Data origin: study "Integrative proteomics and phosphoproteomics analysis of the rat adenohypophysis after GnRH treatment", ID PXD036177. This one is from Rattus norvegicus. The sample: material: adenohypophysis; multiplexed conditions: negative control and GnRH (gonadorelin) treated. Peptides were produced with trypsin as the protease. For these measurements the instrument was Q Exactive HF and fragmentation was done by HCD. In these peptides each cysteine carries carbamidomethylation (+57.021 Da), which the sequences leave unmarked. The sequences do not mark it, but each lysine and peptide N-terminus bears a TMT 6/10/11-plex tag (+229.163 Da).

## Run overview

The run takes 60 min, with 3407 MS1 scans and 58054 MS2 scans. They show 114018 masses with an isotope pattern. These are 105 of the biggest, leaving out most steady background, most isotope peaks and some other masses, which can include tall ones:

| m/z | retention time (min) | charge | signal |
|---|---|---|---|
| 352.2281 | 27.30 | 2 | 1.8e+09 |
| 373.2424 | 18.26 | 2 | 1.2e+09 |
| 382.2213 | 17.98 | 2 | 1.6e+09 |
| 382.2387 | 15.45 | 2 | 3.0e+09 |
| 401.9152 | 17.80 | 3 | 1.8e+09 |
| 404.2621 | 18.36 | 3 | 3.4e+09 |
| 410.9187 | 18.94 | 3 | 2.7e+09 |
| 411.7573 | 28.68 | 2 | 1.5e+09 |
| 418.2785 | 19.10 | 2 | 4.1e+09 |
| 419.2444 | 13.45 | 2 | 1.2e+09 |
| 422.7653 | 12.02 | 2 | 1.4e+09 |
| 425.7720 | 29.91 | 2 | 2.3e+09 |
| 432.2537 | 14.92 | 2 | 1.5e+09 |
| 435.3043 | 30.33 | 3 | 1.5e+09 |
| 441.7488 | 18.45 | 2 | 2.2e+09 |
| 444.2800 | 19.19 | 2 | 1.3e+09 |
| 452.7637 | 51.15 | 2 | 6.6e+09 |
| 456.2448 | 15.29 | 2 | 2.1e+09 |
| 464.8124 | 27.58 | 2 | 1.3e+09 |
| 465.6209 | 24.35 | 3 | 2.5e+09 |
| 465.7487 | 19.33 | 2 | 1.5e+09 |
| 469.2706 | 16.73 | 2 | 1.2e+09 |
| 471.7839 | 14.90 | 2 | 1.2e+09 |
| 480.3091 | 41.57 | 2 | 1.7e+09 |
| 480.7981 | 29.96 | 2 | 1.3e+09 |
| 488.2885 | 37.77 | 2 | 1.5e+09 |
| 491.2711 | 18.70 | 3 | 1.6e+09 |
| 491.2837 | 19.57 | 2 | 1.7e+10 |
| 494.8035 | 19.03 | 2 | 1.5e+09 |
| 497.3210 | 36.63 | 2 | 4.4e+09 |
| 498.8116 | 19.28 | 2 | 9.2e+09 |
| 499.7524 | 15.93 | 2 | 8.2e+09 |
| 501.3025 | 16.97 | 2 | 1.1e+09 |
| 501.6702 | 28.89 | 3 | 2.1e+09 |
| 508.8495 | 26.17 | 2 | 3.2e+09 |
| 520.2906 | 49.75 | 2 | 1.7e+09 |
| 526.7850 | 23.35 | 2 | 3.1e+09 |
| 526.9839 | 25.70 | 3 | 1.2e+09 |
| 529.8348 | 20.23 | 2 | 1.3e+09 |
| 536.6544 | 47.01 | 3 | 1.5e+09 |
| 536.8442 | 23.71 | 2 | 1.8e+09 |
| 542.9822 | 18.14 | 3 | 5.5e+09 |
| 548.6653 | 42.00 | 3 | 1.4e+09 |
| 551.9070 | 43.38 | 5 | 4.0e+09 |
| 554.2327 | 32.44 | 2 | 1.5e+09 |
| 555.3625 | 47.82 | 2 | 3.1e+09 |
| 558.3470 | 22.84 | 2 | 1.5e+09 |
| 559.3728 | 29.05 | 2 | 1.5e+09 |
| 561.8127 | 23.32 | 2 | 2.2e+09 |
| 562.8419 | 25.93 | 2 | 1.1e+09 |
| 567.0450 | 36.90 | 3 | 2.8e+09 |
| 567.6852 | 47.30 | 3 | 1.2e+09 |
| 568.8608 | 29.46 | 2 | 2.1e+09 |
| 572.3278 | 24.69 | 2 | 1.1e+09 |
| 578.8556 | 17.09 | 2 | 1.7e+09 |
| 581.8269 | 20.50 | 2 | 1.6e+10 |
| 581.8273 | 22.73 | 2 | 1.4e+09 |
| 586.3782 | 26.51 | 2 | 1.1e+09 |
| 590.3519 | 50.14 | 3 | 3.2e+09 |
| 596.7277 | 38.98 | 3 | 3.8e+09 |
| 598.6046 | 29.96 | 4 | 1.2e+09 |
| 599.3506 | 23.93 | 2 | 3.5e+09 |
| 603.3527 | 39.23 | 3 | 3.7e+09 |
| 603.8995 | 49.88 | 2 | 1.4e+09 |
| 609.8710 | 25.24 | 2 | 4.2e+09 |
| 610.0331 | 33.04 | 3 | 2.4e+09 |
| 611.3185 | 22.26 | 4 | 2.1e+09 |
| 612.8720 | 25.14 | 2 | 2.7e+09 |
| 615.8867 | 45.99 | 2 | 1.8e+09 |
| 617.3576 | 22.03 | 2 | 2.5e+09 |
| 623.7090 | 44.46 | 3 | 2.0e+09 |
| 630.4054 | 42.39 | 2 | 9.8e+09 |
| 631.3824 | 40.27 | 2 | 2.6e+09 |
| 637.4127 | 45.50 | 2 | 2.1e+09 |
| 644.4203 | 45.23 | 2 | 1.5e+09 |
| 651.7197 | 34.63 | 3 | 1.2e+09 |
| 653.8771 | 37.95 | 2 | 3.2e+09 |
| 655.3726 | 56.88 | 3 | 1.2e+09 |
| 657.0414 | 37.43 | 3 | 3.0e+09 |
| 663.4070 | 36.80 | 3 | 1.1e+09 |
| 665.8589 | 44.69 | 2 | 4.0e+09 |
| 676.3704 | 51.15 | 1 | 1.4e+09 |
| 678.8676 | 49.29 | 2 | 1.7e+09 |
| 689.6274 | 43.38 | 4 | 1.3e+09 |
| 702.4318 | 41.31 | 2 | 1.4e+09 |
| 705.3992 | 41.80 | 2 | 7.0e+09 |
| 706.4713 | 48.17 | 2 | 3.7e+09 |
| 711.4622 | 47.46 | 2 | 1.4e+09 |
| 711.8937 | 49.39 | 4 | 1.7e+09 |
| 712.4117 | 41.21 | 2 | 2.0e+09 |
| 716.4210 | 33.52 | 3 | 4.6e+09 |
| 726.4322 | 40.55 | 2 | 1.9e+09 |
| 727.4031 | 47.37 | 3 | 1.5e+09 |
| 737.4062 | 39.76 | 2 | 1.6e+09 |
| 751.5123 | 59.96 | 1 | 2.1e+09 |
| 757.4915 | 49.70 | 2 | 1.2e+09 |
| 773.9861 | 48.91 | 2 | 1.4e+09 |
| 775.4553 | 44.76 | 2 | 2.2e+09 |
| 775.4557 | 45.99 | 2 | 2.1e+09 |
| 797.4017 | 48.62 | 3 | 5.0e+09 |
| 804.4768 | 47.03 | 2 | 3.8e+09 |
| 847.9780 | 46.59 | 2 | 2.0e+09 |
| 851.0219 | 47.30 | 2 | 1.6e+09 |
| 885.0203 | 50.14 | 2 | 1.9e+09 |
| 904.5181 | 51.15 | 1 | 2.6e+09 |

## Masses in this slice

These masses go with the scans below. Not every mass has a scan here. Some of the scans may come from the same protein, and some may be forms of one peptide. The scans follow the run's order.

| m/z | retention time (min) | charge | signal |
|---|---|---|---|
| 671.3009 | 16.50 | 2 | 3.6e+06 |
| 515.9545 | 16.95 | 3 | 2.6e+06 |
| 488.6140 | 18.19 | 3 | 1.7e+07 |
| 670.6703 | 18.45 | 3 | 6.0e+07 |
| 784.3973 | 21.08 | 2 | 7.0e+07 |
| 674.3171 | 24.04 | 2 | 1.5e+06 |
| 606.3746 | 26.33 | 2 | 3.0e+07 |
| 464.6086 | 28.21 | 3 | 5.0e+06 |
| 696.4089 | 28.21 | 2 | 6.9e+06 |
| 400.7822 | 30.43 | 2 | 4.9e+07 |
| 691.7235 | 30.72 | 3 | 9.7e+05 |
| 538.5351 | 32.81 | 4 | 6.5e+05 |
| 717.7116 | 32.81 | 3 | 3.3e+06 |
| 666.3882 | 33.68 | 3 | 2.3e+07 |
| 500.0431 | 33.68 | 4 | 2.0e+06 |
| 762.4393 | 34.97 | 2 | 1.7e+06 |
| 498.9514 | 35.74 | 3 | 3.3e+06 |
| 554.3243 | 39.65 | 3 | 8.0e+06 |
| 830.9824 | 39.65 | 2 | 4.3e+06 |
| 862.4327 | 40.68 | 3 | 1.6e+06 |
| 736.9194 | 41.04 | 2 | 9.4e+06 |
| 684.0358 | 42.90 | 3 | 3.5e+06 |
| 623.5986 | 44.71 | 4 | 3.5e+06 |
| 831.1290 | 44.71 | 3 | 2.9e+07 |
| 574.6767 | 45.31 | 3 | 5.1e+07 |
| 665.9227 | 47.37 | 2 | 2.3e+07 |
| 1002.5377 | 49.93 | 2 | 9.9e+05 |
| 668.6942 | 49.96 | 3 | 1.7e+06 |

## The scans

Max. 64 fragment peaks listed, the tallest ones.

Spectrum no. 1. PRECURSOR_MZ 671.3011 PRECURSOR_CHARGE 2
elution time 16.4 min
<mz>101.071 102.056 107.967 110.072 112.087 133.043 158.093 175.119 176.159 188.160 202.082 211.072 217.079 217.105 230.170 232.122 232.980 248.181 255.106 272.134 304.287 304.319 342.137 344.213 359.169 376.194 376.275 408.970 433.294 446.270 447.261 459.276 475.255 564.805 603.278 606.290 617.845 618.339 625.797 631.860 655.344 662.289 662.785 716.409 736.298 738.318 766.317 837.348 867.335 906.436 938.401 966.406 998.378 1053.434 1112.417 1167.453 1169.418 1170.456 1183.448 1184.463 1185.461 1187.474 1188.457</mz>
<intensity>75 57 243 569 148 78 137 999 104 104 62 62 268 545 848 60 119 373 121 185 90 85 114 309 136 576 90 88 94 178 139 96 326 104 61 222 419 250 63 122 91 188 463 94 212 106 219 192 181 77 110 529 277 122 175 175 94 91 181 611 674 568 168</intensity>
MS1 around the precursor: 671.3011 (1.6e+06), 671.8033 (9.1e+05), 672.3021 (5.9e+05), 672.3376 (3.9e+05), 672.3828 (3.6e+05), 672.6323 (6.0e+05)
Match: NMMCAESNR 0.99
Protein: Complement factor D (Cfd, P32038)
Ions assigned:
| m/z | ion |
|---|---|
| 102.056 | Imm-E |
| 112.087 | Imm-R-NH3 |
| 133.043 | Imm-C(cam) |
| 158.093 | y1-NH3 |
| 175.119 | y1 |
| 230.170 | cleaved tag |
| 272.134 | y2-NH3 |
| 344.213 | b1 |
| 359.169 | y3-NH3 |
| 376.194 | y3 |
| 447.261 | a2 |
| 475.255 | b2 |
| 606.290 | b3 |
| 662.289 | parent-H2O++ |
| 662.785 | parent-NH3++ |
| 736.298 | y6 |
| 766.317 | b4 |
| 837.348 | b5 |
| 867.335 | y7 |
| 938.401 | a6 |
| 966.406 | b6 |
| 998.378 | y8 |
| 1053.434 | b7 |

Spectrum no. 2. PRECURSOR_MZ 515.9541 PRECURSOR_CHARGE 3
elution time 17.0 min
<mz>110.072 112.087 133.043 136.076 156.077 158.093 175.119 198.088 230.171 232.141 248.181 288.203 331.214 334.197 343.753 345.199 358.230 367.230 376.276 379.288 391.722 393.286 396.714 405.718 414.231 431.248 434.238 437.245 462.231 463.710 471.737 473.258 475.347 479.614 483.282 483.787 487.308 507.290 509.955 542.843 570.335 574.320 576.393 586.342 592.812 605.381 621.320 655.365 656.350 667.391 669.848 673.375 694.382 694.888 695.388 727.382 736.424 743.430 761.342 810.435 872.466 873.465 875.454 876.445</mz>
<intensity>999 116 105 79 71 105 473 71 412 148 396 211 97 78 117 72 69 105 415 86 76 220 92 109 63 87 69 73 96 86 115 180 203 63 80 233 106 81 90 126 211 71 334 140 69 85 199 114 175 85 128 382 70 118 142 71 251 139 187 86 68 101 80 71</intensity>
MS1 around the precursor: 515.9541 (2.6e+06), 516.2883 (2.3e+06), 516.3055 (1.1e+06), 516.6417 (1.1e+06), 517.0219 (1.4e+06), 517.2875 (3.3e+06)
Match: DQISHCTVK 0.99
Protein: E3 ubiquitin-protein ligase TRIM9 (Trim9, Q91ZY8)
Ions assigned:
| m/z | ion |
|---|---|
| 110.072 | Imm-H |
| 133.043 | Imm-C(cam) |
| 230.171 | cleaved tag |
| 345.199 | b1 |
| 376.276 | y1 |
| 396.714 | b5-H2O++ |
| 405.718 | b5++ |
| 437.245 | y5++ |
| 473.258 | b2 |
| 475.347 | y2 |
| 509.955 | parent-H2O+++ |
| 576.393 | y3 |
| 586.342 | b3 |
| 655.365 | b4-H2O |
| 656.350 | b4-NH3 |
| 673.375 | b4 |
| 736.424 | y4 |
| 810.435 | b5 |

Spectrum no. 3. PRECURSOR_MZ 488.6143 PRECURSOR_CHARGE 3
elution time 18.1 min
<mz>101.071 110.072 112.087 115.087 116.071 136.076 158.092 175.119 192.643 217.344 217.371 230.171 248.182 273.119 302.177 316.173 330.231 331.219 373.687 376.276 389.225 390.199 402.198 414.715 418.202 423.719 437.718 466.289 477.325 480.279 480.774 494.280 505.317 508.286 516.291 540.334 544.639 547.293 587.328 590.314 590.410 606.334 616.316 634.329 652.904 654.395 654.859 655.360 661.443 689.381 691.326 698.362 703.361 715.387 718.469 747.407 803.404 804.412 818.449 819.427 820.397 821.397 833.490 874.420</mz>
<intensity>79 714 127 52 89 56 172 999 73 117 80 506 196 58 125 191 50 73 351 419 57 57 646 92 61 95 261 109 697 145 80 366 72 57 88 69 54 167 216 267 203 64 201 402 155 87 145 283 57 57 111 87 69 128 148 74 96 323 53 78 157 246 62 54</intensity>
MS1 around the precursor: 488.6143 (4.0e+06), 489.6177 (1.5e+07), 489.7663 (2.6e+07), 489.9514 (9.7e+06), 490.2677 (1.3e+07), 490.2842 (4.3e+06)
Match: TYHDGAITK 0.99
Protein: Complement factor D (Cfd, P32038)
Ions assigned:
| m/z | ion |
|---|---|
| 110.072 | Imm-H |
| 136.076 | Imm-Y |
| 230.171 | cleaved tag |
| 316.173 | b3++ |
| 331.219 | b1 |
| 373.687 | b4++ |
| 376.276 | y1 |
| 402.198 | b5++ |
| 437.718 | b6++ |
| 466.289 | a2 |
| 477.325 | y2 |
| 494.280 | b2 |
| 590.410 | y3 |
| 661.443 | y4 |
| 718.469 | y5 |
| 803.404 | b5 |
| 833.490 | y6 |
| 874.420 | b6 |
Looks chimeric with: STESLQANVQR/3 at m/z 487.93, with y1 175.119, y4 516.291, b3 547.293, y5 587.328, b4 634.329, y6 715.387, b5 747.407

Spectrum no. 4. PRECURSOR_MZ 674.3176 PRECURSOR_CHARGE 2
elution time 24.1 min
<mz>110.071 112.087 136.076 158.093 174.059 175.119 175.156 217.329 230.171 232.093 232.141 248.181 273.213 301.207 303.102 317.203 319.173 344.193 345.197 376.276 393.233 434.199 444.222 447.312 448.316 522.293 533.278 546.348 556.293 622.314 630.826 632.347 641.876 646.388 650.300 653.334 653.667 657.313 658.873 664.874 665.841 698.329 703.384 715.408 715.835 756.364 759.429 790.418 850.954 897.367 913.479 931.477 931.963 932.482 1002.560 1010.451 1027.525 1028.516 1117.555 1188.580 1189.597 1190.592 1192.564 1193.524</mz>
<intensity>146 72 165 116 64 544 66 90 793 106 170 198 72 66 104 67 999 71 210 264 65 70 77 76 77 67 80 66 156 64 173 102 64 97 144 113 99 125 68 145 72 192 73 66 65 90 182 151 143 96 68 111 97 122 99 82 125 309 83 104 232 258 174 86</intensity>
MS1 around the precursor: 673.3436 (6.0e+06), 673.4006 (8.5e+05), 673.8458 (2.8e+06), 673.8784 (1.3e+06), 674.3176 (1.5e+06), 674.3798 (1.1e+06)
Match: SSMDSCLYR 0.90
Protein: Protein TANC2 (Tanc2, F1LTE0)
Ions assigned:
| m/z | ion |
|---|---|
| 112.087 | Imm-R-NH3 |
| 136.076 | Imm-Y |
| 158.093 | y1-NH3 |
| 175.119 | y1 |
| 230.171 | cleaved tag |
| 317.203 | b1 |
| 650.300 | b4 |
| 698.329 | y5 |
| 897.367 | b6 |
| 1010.451 | b7 |
Looks chimeric with: DSTVASPVSVR/2 at m/z 673.88, with b3 533.278, b4 632.347, b5 703.384, y7 715.408, b6 790.418, y10 1002.560

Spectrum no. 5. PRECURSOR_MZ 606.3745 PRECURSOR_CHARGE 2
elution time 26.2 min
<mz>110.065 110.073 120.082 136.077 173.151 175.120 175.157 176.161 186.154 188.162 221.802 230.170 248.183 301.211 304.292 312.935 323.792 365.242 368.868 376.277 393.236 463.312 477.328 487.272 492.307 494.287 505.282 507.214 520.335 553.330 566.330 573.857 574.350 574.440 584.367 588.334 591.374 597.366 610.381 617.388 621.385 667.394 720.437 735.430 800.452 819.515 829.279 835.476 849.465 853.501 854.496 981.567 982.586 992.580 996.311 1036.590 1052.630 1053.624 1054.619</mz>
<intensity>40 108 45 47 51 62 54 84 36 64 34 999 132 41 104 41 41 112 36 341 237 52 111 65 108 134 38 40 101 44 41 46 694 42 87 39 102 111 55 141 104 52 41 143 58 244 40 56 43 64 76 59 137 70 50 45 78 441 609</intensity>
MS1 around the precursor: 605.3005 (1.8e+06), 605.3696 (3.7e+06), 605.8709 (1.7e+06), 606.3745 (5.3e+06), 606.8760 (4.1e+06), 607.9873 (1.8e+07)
Match: YVVTGSK 0.99
Protein: p21-activated protein kinase-interacting protein 1 (Pak1ip1, F7FPY4)
Ions assigned:
| m/z | ion |
|---|---|
| 136.077 | Imm-Y |
| 230.170 | cleaved tag |
| 365.242 | a1 |
| 376.277 | y1 |
| 393.236 | b1 |
| 463.312 | y2 |
| 492.307 | b2 |
| 520.335 | y3 |
| 591.374 | b3 |
| 597.366 | parent-H2O++ |
| 621.385 | y4 |
| 720.437 | y5 |
| 819.515 | y6 |

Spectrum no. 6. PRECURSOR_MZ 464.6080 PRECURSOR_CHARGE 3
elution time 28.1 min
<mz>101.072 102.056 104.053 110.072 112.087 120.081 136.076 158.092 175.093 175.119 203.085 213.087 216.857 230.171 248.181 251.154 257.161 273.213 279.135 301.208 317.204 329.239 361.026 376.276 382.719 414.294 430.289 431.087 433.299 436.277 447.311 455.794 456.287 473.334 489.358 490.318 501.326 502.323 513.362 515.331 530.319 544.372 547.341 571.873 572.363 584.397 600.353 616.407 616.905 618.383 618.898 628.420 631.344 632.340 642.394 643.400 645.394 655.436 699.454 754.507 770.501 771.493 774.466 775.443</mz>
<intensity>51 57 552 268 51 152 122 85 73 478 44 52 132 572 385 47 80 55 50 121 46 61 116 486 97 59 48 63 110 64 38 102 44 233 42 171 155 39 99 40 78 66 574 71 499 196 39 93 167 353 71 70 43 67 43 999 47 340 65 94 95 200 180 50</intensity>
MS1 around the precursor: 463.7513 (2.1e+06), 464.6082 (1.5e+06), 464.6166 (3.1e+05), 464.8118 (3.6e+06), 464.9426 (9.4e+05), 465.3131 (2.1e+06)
Match: VTAAAMAGNK 0.99
Protein: Nucleoprotein TPR (Tpr, F1MA98)
Ions assigned:
| m/z | ion |
|---|---|
| 104.053 | Imm-M |
| 203.085 | internal AM |
| 230.171 | cleaved tag |
| 329.239 | b1 |
| 376.276 | y1 |
| 430.289 | b2 |
| 473.334 | a3 |
| 490.318 | y2 |
| 501.326 | b3 |
| 530.319 | y3-NH3 |
| 547.341 | y3 |
| 572.363 | b4 |
| 618.383 | y4 |
| 643.400 | b5 |

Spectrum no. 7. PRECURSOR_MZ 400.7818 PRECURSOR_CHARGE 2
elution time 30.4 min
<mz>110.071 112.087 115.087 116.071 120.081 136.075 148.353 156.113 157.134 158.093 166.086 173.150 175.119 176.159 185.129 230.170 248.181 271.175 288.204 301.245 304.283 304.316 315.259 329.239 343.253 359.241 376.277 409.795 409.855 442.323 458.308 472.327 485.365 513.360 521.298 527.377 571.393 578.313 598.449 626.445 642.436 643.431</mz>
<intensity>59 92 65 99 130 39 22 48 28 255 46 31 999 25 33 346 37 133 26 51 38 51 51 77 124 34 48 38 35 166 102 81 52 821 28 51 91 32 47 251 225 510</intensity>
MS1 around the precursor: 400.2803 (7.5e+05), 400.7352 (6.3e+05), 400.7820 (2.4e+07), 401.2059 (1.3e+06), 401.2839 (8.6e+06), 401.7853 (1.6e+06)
Match: unknown

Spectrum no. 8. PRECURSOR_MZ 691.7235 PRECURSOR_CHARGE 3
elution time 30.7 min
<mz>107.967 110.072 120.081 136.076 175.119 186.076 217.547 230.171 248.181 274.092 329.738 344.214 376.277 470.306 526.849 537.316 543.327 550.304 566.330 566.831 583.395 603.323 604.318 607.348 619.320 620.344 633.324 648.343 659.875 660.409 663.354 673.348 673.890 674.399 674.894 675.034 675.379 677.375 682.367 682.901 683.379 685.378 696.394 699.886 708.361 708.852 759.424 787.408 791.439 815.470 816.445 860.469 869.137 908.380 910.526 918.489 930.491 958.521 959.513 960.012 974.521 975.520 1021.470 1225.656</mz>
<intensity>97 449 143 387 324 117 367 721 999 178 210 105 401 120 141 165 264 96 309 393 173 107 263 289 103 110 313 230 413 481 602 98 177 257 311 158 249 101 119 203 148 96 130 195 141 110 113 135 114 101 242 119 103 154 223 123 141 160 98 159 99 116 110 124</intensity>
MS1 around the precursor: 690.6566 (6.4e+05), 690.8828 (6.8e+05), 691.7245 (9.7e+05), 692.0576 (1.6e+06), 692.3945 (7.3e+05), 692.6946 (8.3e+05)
Match: KAPPSLLCETNTGAR 0.90
Protein: p21-activated protein kinase-interacting protein 1 (Pak1ip1, F7FPY4)
Ions assigned:
| m/z | ion |
|---|---|
| 175.119 | y1 |
| 230.171 | cleaved tag |
| 329.738 | b2++ |
| 470.306 | b5++ |
| 526.849 | b6++ |
| 583.395 | b7++ |
| 619.320 | y6 |
| 708.361 | y13++ |
| 908.380 | y8 |
| 1021.470 | y9 |

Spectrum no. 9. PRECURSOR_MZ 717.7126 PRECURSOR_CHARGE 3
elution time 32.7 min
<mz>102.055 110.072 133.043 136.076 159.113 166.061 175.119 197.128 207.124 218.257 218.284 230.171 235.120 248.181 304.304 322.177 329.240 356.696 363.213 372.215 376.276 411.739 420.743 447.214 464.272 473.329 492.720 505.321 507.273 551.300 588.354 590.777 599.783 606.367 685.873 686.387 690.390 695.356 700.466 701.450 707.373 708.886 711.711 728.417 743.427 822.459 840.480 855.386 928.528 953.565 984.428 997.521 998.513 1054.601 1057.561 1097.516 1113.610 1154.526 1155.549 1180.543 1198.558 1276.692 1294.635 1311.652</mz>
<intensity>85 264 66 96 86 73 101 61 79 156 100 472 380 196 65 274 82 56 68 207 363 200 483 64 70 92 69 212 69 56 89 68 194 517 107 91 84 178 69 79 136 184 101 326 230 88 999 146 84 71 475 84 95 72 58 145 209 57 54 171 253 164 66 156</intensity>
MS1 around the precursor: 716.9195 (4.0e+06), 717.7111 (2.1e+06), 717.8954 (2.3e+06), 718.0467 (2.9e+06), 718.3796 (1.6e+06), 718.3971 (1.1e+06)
Match: YASSGCEITLPHTEK 0.99
Protein: E3 ubiquitin-protein ligase SIAH1 (Siah1, Q920M9)
Ions assigned:
| m/z | ion |
|---|---|
| 102.055 | Imm-E |
| 110.072 | Imm-H |
| 133.043 | Imm-C(cam) |
| 136.076 | Imm-Y |
| 207.124 | internal PH-CO |
| 230.171 | cleaved tag |
| 235.120 | internal PH |
| 363.213 | y4-H2O++ |
| 372.215 | y4++ |
| 376.276 | y1 |
| 411.739 | y5-H2O++ |
| 420.743 | y5++ |
| 464.272 | b2 |
| 505.321 | y2 |
| 551.300 | b3 |
| 588.354 | y3-H2O |
| 606.367 | y3 |
| 695.356 | b5 |
| 711.711 | parent-H2O+++ |
| 743.427 | y4 |
| 822.459 | y5-H2O |
| 840.480 | y5 |
| 855.386 | b6 |
| 953.565 | y6 |
| 984.428 | b7 |
| 1054.601 | y7 |
| 1097.516 | b8 |
| 1180.543 | b9-H2O |
| 1198.558 | b9 |
| 1311.652 | b10 |

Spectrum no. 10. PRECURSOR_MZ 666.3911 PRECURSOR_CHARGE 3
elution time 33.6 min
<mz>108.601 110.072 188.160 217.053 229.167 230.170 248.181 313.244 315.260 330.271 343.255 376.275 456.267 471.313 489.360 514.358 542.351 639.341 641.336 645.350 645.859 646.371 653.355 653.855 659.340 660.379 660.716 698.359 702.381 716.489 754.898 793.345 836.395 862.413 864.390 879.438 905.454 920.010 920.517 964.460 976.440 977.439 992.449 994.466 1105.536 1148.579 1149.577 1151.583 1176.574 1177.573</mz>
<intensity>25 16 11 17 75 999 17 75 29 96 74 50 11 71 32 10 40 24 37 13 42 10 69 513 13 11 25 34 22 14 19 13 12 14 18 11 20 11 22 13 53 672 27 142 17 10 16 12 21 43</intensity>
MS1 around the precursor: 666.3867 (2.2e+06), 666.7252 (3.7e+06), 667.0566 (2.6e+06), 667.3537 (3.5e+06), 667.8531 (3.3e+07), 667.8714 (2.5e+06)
Match: KFASGGCDNLIK 0.90
Protein: Protein SEC13 homolog (Sec13, Q5XFW8)
Ions assigned:
| m/z | ion |
|---|---|
| 230.170 | cleaved tag |
| 376.275 | y1 |
| 489.360 | y2 |
| 641.336 | b8++ |
| 660.379 | parent-H2O+++ |
| 660.716 | parent-NH3+++ |
| 698.359 | b9++ |
| 716.489 | y4 |
| 754.898 | b10++ |

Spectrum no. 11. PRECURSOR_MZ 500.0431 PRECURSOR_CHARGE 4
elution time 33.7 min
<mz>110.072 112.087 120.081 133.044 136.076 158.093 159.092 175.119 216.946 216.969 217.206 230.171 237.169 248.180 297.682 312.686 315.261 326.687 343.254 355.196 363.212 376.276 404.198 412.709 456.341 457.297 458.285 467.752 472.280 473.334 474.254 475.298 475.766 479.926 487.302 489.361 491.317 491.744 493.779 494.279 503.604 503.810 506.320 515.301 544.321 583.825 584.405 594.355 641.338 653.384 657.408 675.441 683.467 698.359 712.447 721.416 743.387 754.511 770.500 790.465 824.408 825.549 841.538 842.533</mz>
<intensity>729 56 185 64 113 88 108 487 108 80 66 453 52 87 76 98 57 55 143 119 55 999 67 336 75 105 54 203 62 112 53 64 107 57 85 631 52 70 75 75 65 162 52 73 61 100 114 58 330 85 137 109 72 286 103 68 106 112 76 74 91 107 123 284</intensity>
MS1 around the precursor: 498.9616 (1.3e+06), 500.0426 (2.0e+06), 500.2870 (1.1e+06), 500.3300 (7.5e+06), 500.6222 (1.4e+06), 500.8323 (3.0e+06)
The same neutral mass as scan 10, at another charge and at about the same time. Shared peaks include that scan's b8++, b9++, y1 and y2.
Match: KFASGGCDNLIK 0.99
Protein: Protein SEC13 homolog (Sec13, Q5XFW8)
Ions assigned:
| m/z | ion |
|---|---|
| 120.081 | Imm-F |
| 133.044 | Imm-C(cam) |
| 230.171 | cleaved tag |
| 376.276 | y1 |
| 475.298 | b5++ |
| 489.361 | y2 |
| 503.810 | b6++ |
| 583.825 | b7++ |
| 641.338 | b8++ |
| 698.359 | b9++ |

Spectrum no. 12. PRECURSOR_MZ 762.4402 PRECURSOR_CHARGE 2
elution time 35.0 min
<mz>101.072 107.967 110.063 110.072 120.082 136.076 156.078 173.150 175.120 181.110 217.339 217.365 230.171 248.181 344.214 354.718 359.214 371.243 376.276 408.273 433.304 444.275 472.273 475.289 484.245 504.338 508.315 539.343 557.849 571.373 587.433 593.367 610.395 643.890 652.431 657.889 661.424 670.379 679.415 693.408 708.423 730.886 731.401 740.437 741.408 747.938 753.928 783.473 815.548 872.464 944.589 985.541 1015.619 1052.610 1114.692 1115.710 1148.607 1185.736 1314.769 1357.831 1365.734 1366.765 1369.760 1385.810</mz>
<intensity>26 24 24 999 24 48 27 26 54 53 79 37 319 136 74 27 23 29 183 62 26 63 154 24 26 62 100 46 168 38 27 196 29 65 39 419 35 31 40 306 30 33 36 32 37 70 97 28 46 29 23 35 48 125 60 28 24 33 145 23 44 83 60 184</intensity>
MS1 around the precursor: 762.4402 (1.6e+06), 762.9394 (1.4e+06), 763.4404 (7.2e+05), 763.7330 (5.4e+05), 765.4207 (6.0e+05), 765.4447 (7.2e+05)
Match: NQPTAMLYK 0.99
Protein: Tetratricopeptide repeat domain 13 (Ttc13, A0A8I5YBY2)
Ions assigned:
| m/z | ion |
|---|---|
| 101.072 | Imm-Q |
| 136.076 | Imm-Y |
| 230.171 | cleaved tag |
| 344.214 | b1 |
| 376.276 | y1 |
| 444.275 | a2 |
| 472.273 | b2 |
| 539.343 | y2 |
| 652.431 | y3 |
| 670.379 | b4 |
| 741.408 | b5 |
| 753.928 | parent-NH3++ |
| 783.473 | y4 |
| 872.464 | b6 |
| 985.541 | b7 |
| 1052.610 | y7 |
| 1148.607 | b8 |

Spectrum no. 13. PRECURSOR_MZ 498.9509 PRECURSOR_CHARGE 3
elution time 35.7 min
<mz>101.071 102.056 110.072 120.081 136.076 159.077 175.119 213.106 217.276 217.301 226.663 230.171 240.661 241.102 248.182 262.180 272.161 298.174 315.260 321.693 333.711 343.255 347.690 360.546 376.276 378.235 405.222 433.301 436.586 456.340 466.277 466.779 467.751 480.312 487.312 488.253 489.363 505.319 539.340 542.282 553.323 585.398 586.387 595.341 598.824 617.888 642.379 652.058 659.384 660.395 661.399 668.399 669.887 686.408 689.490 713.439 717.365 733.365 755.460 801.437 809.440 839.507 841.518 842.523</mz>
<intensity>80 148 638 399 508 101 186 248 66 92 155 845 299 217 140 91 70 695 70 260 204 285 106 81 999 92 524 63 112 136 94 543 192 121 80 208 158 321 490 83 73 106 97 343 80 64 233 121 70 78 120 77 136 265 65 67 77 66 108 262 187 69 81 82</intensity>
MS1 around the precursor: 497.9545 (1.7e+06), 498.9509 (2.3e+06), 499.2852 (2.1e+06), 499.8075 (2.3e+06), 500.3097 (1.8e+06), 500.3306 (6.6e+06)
Match: LHDVDFYK 0.99
Protein: Coiled-coil domain containing 88C (Ccdc88c, A0A8I5ZTX2)
Ions assigned:
| m/z | ion |
|---|---|
| 110.072 | Imm-H |
| 120.081 | Imm-F |
| 136.076 | Imm-Y |
| 230.171 | cleaved tag |
| 240.661 | b2++ |
| 298.174 | b3++ |
| 315.260 | a1 |
| 343.255 | b1 |
| 376.276 | y1 |
| 405.222 | b5++ |
| 480.312 | b2 |
| 539.340 | y2 |
| 595.341 | b3 |
| 668.399 | y3-H2O |
| 686.408 | y3 |
| 801.437 | y4 |
| 809.440 | b5 |

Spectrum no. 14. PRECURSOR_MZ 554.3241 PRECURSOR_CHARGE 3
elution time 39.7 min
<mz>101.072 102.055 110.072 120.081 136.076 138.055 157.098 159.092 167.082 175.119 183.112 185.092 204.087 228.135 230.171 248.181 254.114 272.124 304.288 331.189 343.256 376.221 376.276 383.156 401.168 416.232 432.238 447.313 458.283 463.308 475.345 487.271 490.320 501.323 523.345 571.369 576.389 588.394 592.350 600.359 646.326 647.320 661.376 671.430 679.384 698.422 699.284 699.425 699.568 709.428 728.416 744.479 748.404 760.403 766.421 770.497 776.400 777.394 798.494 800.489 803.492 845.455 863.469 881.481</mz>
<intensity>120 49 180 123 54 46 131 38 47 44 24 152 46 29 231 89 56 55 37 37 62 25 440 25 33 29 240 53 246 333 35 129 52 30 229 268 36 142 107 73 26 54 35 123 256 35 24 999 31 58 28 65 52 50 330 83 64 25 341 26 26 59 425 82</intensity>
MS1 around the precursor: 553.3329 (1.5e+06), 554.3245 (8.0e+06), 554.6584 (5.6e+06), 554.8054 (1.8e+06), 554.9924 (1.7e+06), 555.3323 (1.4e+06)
Match: IDLQVPSSESK 0.99
Protein: RNA polymerase-associated protein RTF1 homolog (Rtf1, A0A8I6AGX2)
Ions assigned:
| m/z | ion |
|---|---|
| 101.072 | Imm-Q |
| 102.055 | Imm-E |
| 157.098 | internal PS-CO |
| 167.082 | internal PS-H2O |
| 185.092 | internal PS |
| 228.135 | internal QV |
| 230.171 | cleaved tag |
| 254.114 | internal PSS-H2O |
| 272.124 | internal PSS |
| 331.189 | y4-H2O++ |
| 343.256 | b1 |
| 376.276 | y1 |
| 401.168 | internal PSSE |
| 432.238 | y6++ |
| 458.283 | b2 |
| 463.308 | y2 |
| 571.369 | b3 |
| 592.350 | y3 |
| 661.376 | y4-H2O |
| 671.430 | a4 |
| 679.384 | y4 |
| 699.425 | b4 |
| 748.404 | y5-H2O |
| 766.421 | y5 |
| 770.497 | a5 |
| 798.494 | b5 |
| 845.455 | y6-H2O |
| 863.469 | y6 |

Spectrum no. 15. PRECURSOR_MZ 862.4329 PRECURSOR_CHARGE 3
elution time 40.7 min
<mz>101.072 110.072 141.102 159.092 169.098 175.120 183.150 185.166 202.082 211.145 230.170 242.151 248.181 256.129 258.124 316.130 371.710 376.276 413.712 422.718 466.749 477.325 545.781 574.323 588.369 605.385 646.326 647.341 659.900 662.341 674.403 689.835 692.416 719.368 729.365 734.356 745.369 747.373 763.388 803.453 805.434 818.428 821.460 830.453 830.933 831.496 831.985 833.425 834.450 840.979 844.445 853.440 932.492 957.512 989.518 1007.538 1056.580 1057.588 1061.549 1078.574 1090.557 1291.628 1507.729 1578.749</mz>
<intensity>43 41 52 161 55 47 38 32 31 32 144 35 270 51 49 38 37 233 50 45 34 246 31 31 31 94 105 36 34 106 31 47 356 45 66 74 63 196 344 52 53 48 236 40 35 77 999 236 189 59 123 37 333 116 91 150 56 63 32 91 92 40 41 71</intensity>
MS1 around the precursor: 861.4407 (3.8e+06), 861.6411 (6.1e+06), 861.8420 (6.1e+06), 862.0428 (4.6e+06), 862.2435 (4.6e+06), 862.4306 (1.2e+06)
Match: LACCVVGTSNSEAWESQTK 0.99
Protein: Extracellular superoxide dismutase [Cu-Zn] (Sod3, Q08420)
Ions assigned:
| m/z | ion |
|---|---|
| 101.072 | Imm-Q |
| 159.092 | Imm-W |
| 230.170 | cleaved tag |
| 376.276 | y1 |
| 477.325 | y2 |
| 574.323 | b3 |
| 605.385 | y3 |
| 674.403 | y4-H2O |
| 692.416 | y4 |
| 734.356 | b4 |
| 803.453 | y5-H2O |
| 805.434 | a5 |
| 821.460 | y5 |
| 833.425 | b5 |
| 932.492 | b6 |
| 989.518 | b7 |
| 1007.538 | y6 |
| 1061.549 | y7-NH3 |
| 1078.574 | y7 |
| 1090.557 | b8 |
| 1291.628 | b10 |
| 1578.749 | b13 |

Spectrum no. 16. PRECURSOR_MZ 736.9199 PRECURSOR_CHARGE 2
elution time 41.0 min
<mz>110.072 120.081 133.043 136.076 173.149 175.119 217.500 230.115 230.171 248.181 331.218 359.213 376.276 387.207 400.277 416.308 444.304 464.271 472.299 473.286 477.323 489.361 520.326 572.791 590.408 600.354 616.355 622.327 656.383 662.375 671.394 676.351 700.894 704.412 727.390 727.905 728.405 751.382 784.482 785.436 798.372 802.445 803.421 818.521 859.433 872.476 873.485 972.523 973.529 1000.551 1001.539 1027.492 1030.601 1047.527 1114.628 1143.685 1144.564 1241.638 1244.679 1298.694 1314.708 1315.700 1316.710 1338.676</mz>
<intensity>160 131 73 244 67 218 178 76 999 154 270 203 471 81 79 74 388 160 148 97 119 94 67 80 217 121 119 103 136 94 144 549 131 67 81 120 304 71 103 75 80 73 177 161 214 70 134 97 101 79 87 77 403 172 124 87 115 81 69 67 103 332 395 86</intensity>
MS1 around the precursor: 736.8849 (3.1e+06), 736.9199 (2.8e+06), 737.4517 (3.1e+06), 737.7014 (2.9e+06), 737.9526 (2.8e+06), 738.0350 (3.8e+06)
Match: ELQALSEQLGR 0.99
Protein: RAN binding protein 10 (Ranbp10, D3Z7Z5)
Ions assigned:
| m/z | ion |
|---|---|
| 175.119 | y1 |
| 230.171 | cleaved tag |
| 331.218 | a1 |
| 359.213 | b1 |
| 444.304 | a2 |
| 472.299 | b2 |
| 473.286 | y4 |
| 600.354 | b3 |
| 671.394 | b4 |
| 727.905 | parent-H2O++ |
| 728.405 | parent-NH3++ |
| 784.482 | b5 |
| 802.445 | y7 |
| 873.485 | y8 |
| 1000.551 | b7 |
| 1001.539 | y9 |
| 1114.628 | y10 |
| 1298.694 | b10 |
Looks chimeric with: TLPDEVLTK/2 at m/z 737.45, with y1 376.276, y2 477.323, y3 590.408, b4 656.383, y5 818.521, y7 1030.601, y8 1143.685

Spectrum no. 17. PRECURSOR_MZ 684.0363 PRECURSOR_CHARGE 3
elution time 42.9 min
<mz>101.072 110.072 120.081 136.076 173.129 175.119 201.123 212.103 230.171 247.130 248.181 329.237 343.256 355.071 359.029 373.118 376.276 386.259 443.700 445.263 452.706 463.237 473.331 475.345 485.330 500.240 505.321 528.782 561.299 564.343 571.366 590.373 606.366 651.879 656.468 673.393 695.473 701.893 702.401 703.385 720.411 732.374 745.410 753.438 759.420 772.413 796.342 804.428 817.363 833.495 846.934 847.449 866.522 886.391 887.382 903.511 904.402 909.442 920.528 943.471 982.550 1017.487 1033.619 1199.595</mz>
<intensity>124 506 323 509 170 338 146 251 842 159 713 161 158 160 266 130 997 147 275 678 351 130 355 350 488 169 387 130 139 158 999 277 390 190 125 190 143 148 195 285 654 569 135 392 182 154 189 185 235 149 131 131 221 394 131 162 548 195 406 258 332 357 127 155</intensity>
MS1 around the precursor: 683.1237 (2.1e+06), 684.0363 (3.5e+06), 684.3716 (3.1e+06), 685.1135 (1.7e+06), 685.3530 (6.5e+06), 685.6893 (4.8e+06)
Match: GSAPCDSLLSLNTEK 0.99
Protein: Tetratricopeptide repeat domain 13 (Ttc13, A0A8I5YBY2)
Ions assigned:
| m/z | ion |
|---|---|
| 230.171 | cleaved tag |
| 373.118 | internal PCD |
| 376.276 | y1 |
| 445.263 | b3 |
| 505.321 | y2 |
| 606.366 | y3 |
| 702.401 | y4-H2O |
| 703.385 | y4-NH3 |
| 720.411 | y4 |
| 817.363 | b6 |
| 833.495 | y5 |
| 886.391 | b7-H2O |
| 903.511 | y6-NH3 |
| 904.402 | b7 |
| 920.528 | y6 |
| 1017.487 | b8 |
| 1033.619 | y7 |
| 1199.595 | b10-H2O |

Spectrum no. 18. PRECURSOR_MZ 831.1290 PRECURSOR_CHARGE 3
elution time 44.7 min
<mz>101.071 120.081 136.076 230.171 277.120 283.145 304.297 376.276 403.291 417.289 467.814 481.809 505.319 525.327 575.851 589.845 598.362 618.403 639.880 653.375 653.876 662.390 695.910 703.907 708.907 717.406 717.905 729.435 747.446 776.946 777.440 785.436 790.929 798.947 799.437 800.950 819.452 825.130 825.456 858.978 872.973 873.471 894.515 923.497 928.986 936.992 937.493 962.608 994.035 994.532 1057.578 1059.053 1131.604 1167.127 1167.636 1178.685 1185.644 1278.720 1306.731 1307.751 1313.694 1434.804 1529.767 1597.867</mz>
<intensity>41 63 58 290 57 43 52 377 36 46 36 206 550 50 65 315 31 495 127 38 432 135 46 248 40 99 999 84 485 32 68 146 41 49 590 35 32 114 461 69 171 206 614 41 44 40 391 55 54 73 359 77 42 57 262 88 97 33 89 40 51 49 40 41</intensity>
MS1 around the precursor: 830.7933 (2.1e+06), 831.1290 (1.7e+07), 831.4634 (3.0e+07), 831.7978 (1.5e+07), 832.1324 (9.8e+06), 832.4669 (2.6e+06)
Match: FKVESEQQYFEIEK 0.99
Protein: Nucleoprotein TPR (Tpr, F1MA98)
Ions assigned:
| m/z | ion |
|---|---|
| 101.071 | Imm-Q |
| 120.081 | Imm-F |
| 136.076 | Imm-Y |
| 230.171 | cleaved tag |
| 277.120 | internal FE |
| 376.276 | y1 |
| 417.289 | b3++ |
| 481.809 | b4++ |
| 505.319 | y2 |
| 525.327 | b5++ |
| 589.845 | b6++ |
| 618.403 | y3 |
| 653.876 | b7++ |
| 717.905 | b8++ |
| 729.435 | y4-H2O |
| 747.446 | y4 |
| 790.929 | b9-NH3++ |
| 799.437 | b9++ |
| 825.130 | parent-H2O+++ |
| 825.456 | parent-NH3+++ |
| 872.973 | b10++ |
| 873.471 | b10++ M+1 |
| 894.515 | y5 |
| 928.986 | b11-NH3++ |
| 937.493 | b11++ |
| 962.608 | b4 |
| 994.035 | b12++ |
| 994.532 | b12++ M+1 |
| 1057.578 | y6 |
| 1167.636 | y7-H2O |
| 1178.685 | b6 |
| 1185.644 | y7 |
| 1313.694 | y8 |
| 1434.804 | b8 |
| 1529.767 | y10 |
| 1597.867 | b9 |

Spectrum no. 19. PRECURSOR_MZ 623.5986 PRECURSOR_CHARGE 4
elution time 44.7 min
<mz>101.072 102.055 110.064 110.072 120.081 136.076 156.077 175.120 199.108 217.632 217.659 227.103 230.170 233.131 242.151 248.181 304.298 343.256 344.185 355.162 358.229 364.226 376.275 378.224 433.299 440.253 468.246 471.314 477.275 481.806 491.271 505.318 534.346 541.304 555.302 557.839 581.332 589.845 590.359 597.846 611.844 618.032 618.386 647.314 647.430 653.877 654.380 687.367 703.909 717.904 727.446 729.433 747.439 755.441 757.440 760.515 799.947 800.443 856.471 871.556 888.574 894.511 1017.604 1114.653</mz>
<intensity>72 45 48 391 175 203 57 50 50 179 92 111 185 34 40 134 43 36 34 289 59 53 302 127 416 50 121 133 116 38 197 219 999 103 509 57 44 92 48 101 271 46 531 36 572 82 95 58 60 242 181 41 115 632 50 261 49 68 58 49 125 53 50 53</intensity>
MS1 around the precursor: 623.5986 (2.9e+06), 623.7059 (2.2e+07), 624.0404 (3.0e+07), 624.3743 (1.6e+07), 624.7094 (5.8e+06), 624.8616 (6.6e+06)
The same neutral mass as scan 18, in a different charge state and at about the same time. Shared peaks include that scan's b4++, b6++, b7++, b8++, y1, y2, y4 and y5.
Match: FKVESEQQYFEIEK 0.99
Protein: Nucleoprotein TPR (Tpr, F1MA98)
Ions assigned:
| m/z | ion |
|---|---|
| 101.072 | Imm-Q |
| 102.055 | Imm-E |
| 120.081 | Imm-F |
| 136.076 | Imm-Y |
| 230.170 | cleaved tag |
| 376.275 | y1 |
| 481.806 | b4++ |
| 505.318 | y2 |
| 581.332 | b6-NH3++ |
| 589.845 | b6++ |
| 653.877 | b7++ |
| 654.380 | b7++ M+1 |
| 717.904 | b8++ |
| 729.433 | y4-H2O |
| 747.439 | y4 |
| 894.511 | y5 |
Looks chimeric with: QLFHPEQLITGK/3 at m/z 623.71, with y2 433.299, b2 471.314, y3 534.346, y4 647.430, b4 755.441, y5 760.515, y6 888.574

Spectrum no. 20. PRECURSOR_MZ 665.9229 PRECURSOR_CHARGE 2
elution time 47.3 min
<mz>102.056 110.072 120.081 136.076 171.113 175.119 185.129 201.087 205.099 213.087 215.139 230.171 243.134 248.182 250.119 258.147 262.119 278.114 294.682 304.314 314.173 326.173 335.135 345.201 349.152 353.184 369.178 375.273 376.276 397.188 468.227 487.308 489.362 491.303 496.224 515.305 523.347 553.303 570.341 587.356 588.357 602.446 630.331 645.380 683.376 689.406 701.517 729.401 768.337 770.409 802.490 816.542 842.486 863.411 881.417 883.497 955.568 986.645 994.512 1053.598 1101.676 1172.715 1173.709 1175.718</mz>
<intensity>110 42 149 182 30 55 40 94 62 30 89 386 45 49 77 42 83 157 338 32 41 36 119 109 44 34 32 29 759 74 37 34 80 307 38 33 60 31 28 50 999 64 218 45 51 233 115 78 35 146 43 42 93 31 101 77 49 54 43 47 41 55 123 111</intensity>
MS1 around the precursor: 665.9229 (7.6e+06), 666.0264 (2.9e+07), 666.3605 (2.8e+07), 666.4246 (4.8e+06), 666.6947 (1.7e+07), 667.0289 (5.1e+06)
Match: N(deam)GLDVLLK 0.99
Protein: Mitochondrial 2-oxoglutarate/malate carrier protein (Slc25a11, P97700)
Ions assigned:
| m/z | ion |
|---|---|
| 230.171 | cleaved tag |
| 345.201 | b1 |
| 376.276 | y1 |
| 487.308 | a3 |
| 489.362 | y2 |
| 515.305 | b3 |
| 602.446 | y3 |
| 630.331 | b4 |
| 701.517 | y4 |
| 729.401 | b5 |
| 816.542 | y5 |
| 842.486 | b6 |
| 955.568 | b7 |
| 986.645 | y7 |

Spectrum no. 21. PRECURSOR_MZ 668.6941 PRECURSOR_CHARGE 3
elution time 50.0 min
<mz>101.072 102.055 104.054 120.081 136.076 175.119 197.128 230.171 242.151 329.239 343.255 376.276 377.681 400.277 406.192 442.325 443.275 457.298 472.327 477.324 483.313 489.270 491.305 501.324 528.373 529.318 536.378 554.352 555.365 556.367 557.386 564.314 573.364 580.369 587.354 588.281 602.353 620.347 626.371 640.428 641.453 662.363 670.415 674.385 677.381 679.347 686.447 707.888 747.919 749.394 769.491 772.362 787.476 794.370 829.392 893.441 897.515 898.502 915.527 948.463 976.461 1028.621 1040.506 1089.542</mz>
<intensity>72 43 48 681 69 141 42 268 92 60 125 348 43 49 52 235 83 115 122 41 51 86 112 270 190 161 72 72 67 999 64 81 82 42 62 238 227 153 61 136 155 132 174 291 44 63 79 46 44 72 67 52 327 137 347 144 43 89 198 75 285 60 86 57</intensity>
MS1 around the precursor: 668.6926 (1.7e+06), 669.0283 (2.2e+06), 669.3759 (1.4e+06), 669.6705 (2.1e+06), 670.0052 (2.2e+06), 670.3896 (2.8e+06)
Match: ENDPSGFLQISDALIR 0.99
Protein: E3 ubiquitin-protein ligase TRIM9 (Trim9, Q91ZY8)
Ions assigned:
| m/z | ion |
|---|---|
| 101.072 | Imm-Q |
| 102.055 | Imm-E |
| 120.081 | Imm-F |
| 175.119 | y1 |
| 230.171 | cleaved tag |
| 472.327 | y4 |
| 587.354 | y5 |
| 588.281 | b3 |
| 674.385 | y6 |
| 772.362 | b5 |
| 787.476 | y7 |
| 829.392 | b6 |
| 897.515 | y8-H2O |
| 898.502 | y8-NH3 |
| 915.527 | y8 |
| 948.463 | a7 |
| 976.461 | b7 |
| 1028.621 | y9 |
| 1089.542 | b8 |

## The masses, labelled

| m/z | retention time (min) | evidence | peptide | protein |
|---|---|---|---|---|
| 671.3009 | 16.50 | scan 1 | NMMCAESNR | Cfd |
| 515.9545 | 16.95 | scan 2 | DQISHCTVK | Trim9 |
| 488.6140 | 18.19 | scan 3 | TYHDGAITK | Cfd |
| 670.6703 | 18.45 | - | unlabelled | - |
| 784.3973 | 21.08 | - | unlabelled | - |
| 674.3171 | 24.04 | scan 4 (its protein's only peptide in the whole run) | SSMDSCLYR | Tanc2 (rests on one peptide) |
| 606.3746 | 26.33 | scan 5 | YVVTGSK | Pak1ip1 |
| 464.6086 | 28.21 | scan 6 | VTAAAMAGNK | Tpr |
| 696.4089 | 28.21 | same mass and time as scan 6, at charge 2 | VTAAAMAGNK | Tpr |
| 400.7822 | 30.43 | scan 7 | unlabelled | - |
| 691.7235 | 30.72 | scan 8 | KAPPSLLCETNTGAR | Pak1ip1 |
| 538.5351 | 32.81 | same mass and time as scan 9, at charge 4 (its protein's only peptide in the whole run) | YASSGCEITLPHTEK | Siah1 (rests on one peptide) |
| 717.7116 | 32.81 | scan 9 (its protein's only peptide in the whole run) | YASSGCEITLPHTEK | Siah1 (rests on one peptide) |
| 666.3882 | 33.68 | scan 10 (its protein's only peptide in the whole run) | KFASGGCDNLIK | Sec13 (rests on one peptide) |
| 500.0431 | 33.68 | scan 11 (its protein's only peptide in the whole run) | KFASGGCDNLIK | Sec13 (rests on one peptide) |
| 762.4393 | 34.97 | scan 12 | NQPTAMLYK | Ttc13 |
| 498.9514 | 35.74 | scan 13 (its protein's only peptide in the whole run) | LHDVDFYK | Ccdc88c (rests on one peptide) |
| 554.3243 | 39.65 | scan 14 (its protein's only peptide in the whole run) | IDLQVPSSESK | Rtf1 (rests on one peptide) |
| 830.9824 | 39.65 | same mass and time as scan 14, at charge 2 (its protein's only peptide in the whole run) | IDLQVPSSESK | Rtf1 (rests on one peptide) |
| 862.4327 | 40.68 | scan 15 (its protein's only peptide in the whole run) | LACCVVGTSNSEAWESQTK | Sod3 (rests on one peptide) |
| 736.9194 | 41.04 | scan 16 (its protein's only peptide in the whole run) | ELQALSEQLGR | Ranbp10 (rests on one peptide) |
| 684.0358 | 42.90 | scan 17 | GSAPCDSLLSLNTEK | Ttc13 |
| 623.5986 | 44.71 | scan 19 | FKVESEQQYFEIEK | Tpr |
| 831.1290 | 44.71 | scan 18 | FKVESEQQYFEIEK | Tpr |
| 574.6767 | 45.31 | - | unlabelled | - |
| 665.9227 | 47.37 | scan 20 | N(deam)GLDVLLK | Slc25a11 |
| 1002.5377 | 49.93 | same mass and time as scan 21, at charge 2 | ENDPSGFLQISDALIR | Trim9 |
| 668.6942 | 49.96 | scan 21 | ENDPSGFLQISDALIR | Trim9 |

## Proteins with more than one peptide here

- Scans 1 and 3: 2 peptides of Complement factor D (Cfd, P32038). These scans cover residues 184-201 of its 263 residues.
- Scans 2 and 21: 2 peptides of E3 ubiquitin-protein ligase TRIM9 (Trim9, Q91ZY8). These scans cover residues 351-359 and 376-391 of its 710 residues.
- Scans 5 and 8: 2 peptides of p21-activated protein kinase-interacting protein 1 (Pak1ip1, F7FPY4). These scans cover residues 54-60 and 281-295 of its 382 residues.
- Scans 6, 18 and 19: 2 peptides of Nucleoprotein TPR (Tpr, F1MA98). These scans cover residues 46-59 and 1680-1689 of its 2360 residues.
- Scans 12 and 17: 2 peptides of Tetratricopeptide repeat domain 13 (Ttc13, A0A8I5YBY2). These scans cover residues 91-105 and 235-243 of its 814 residues.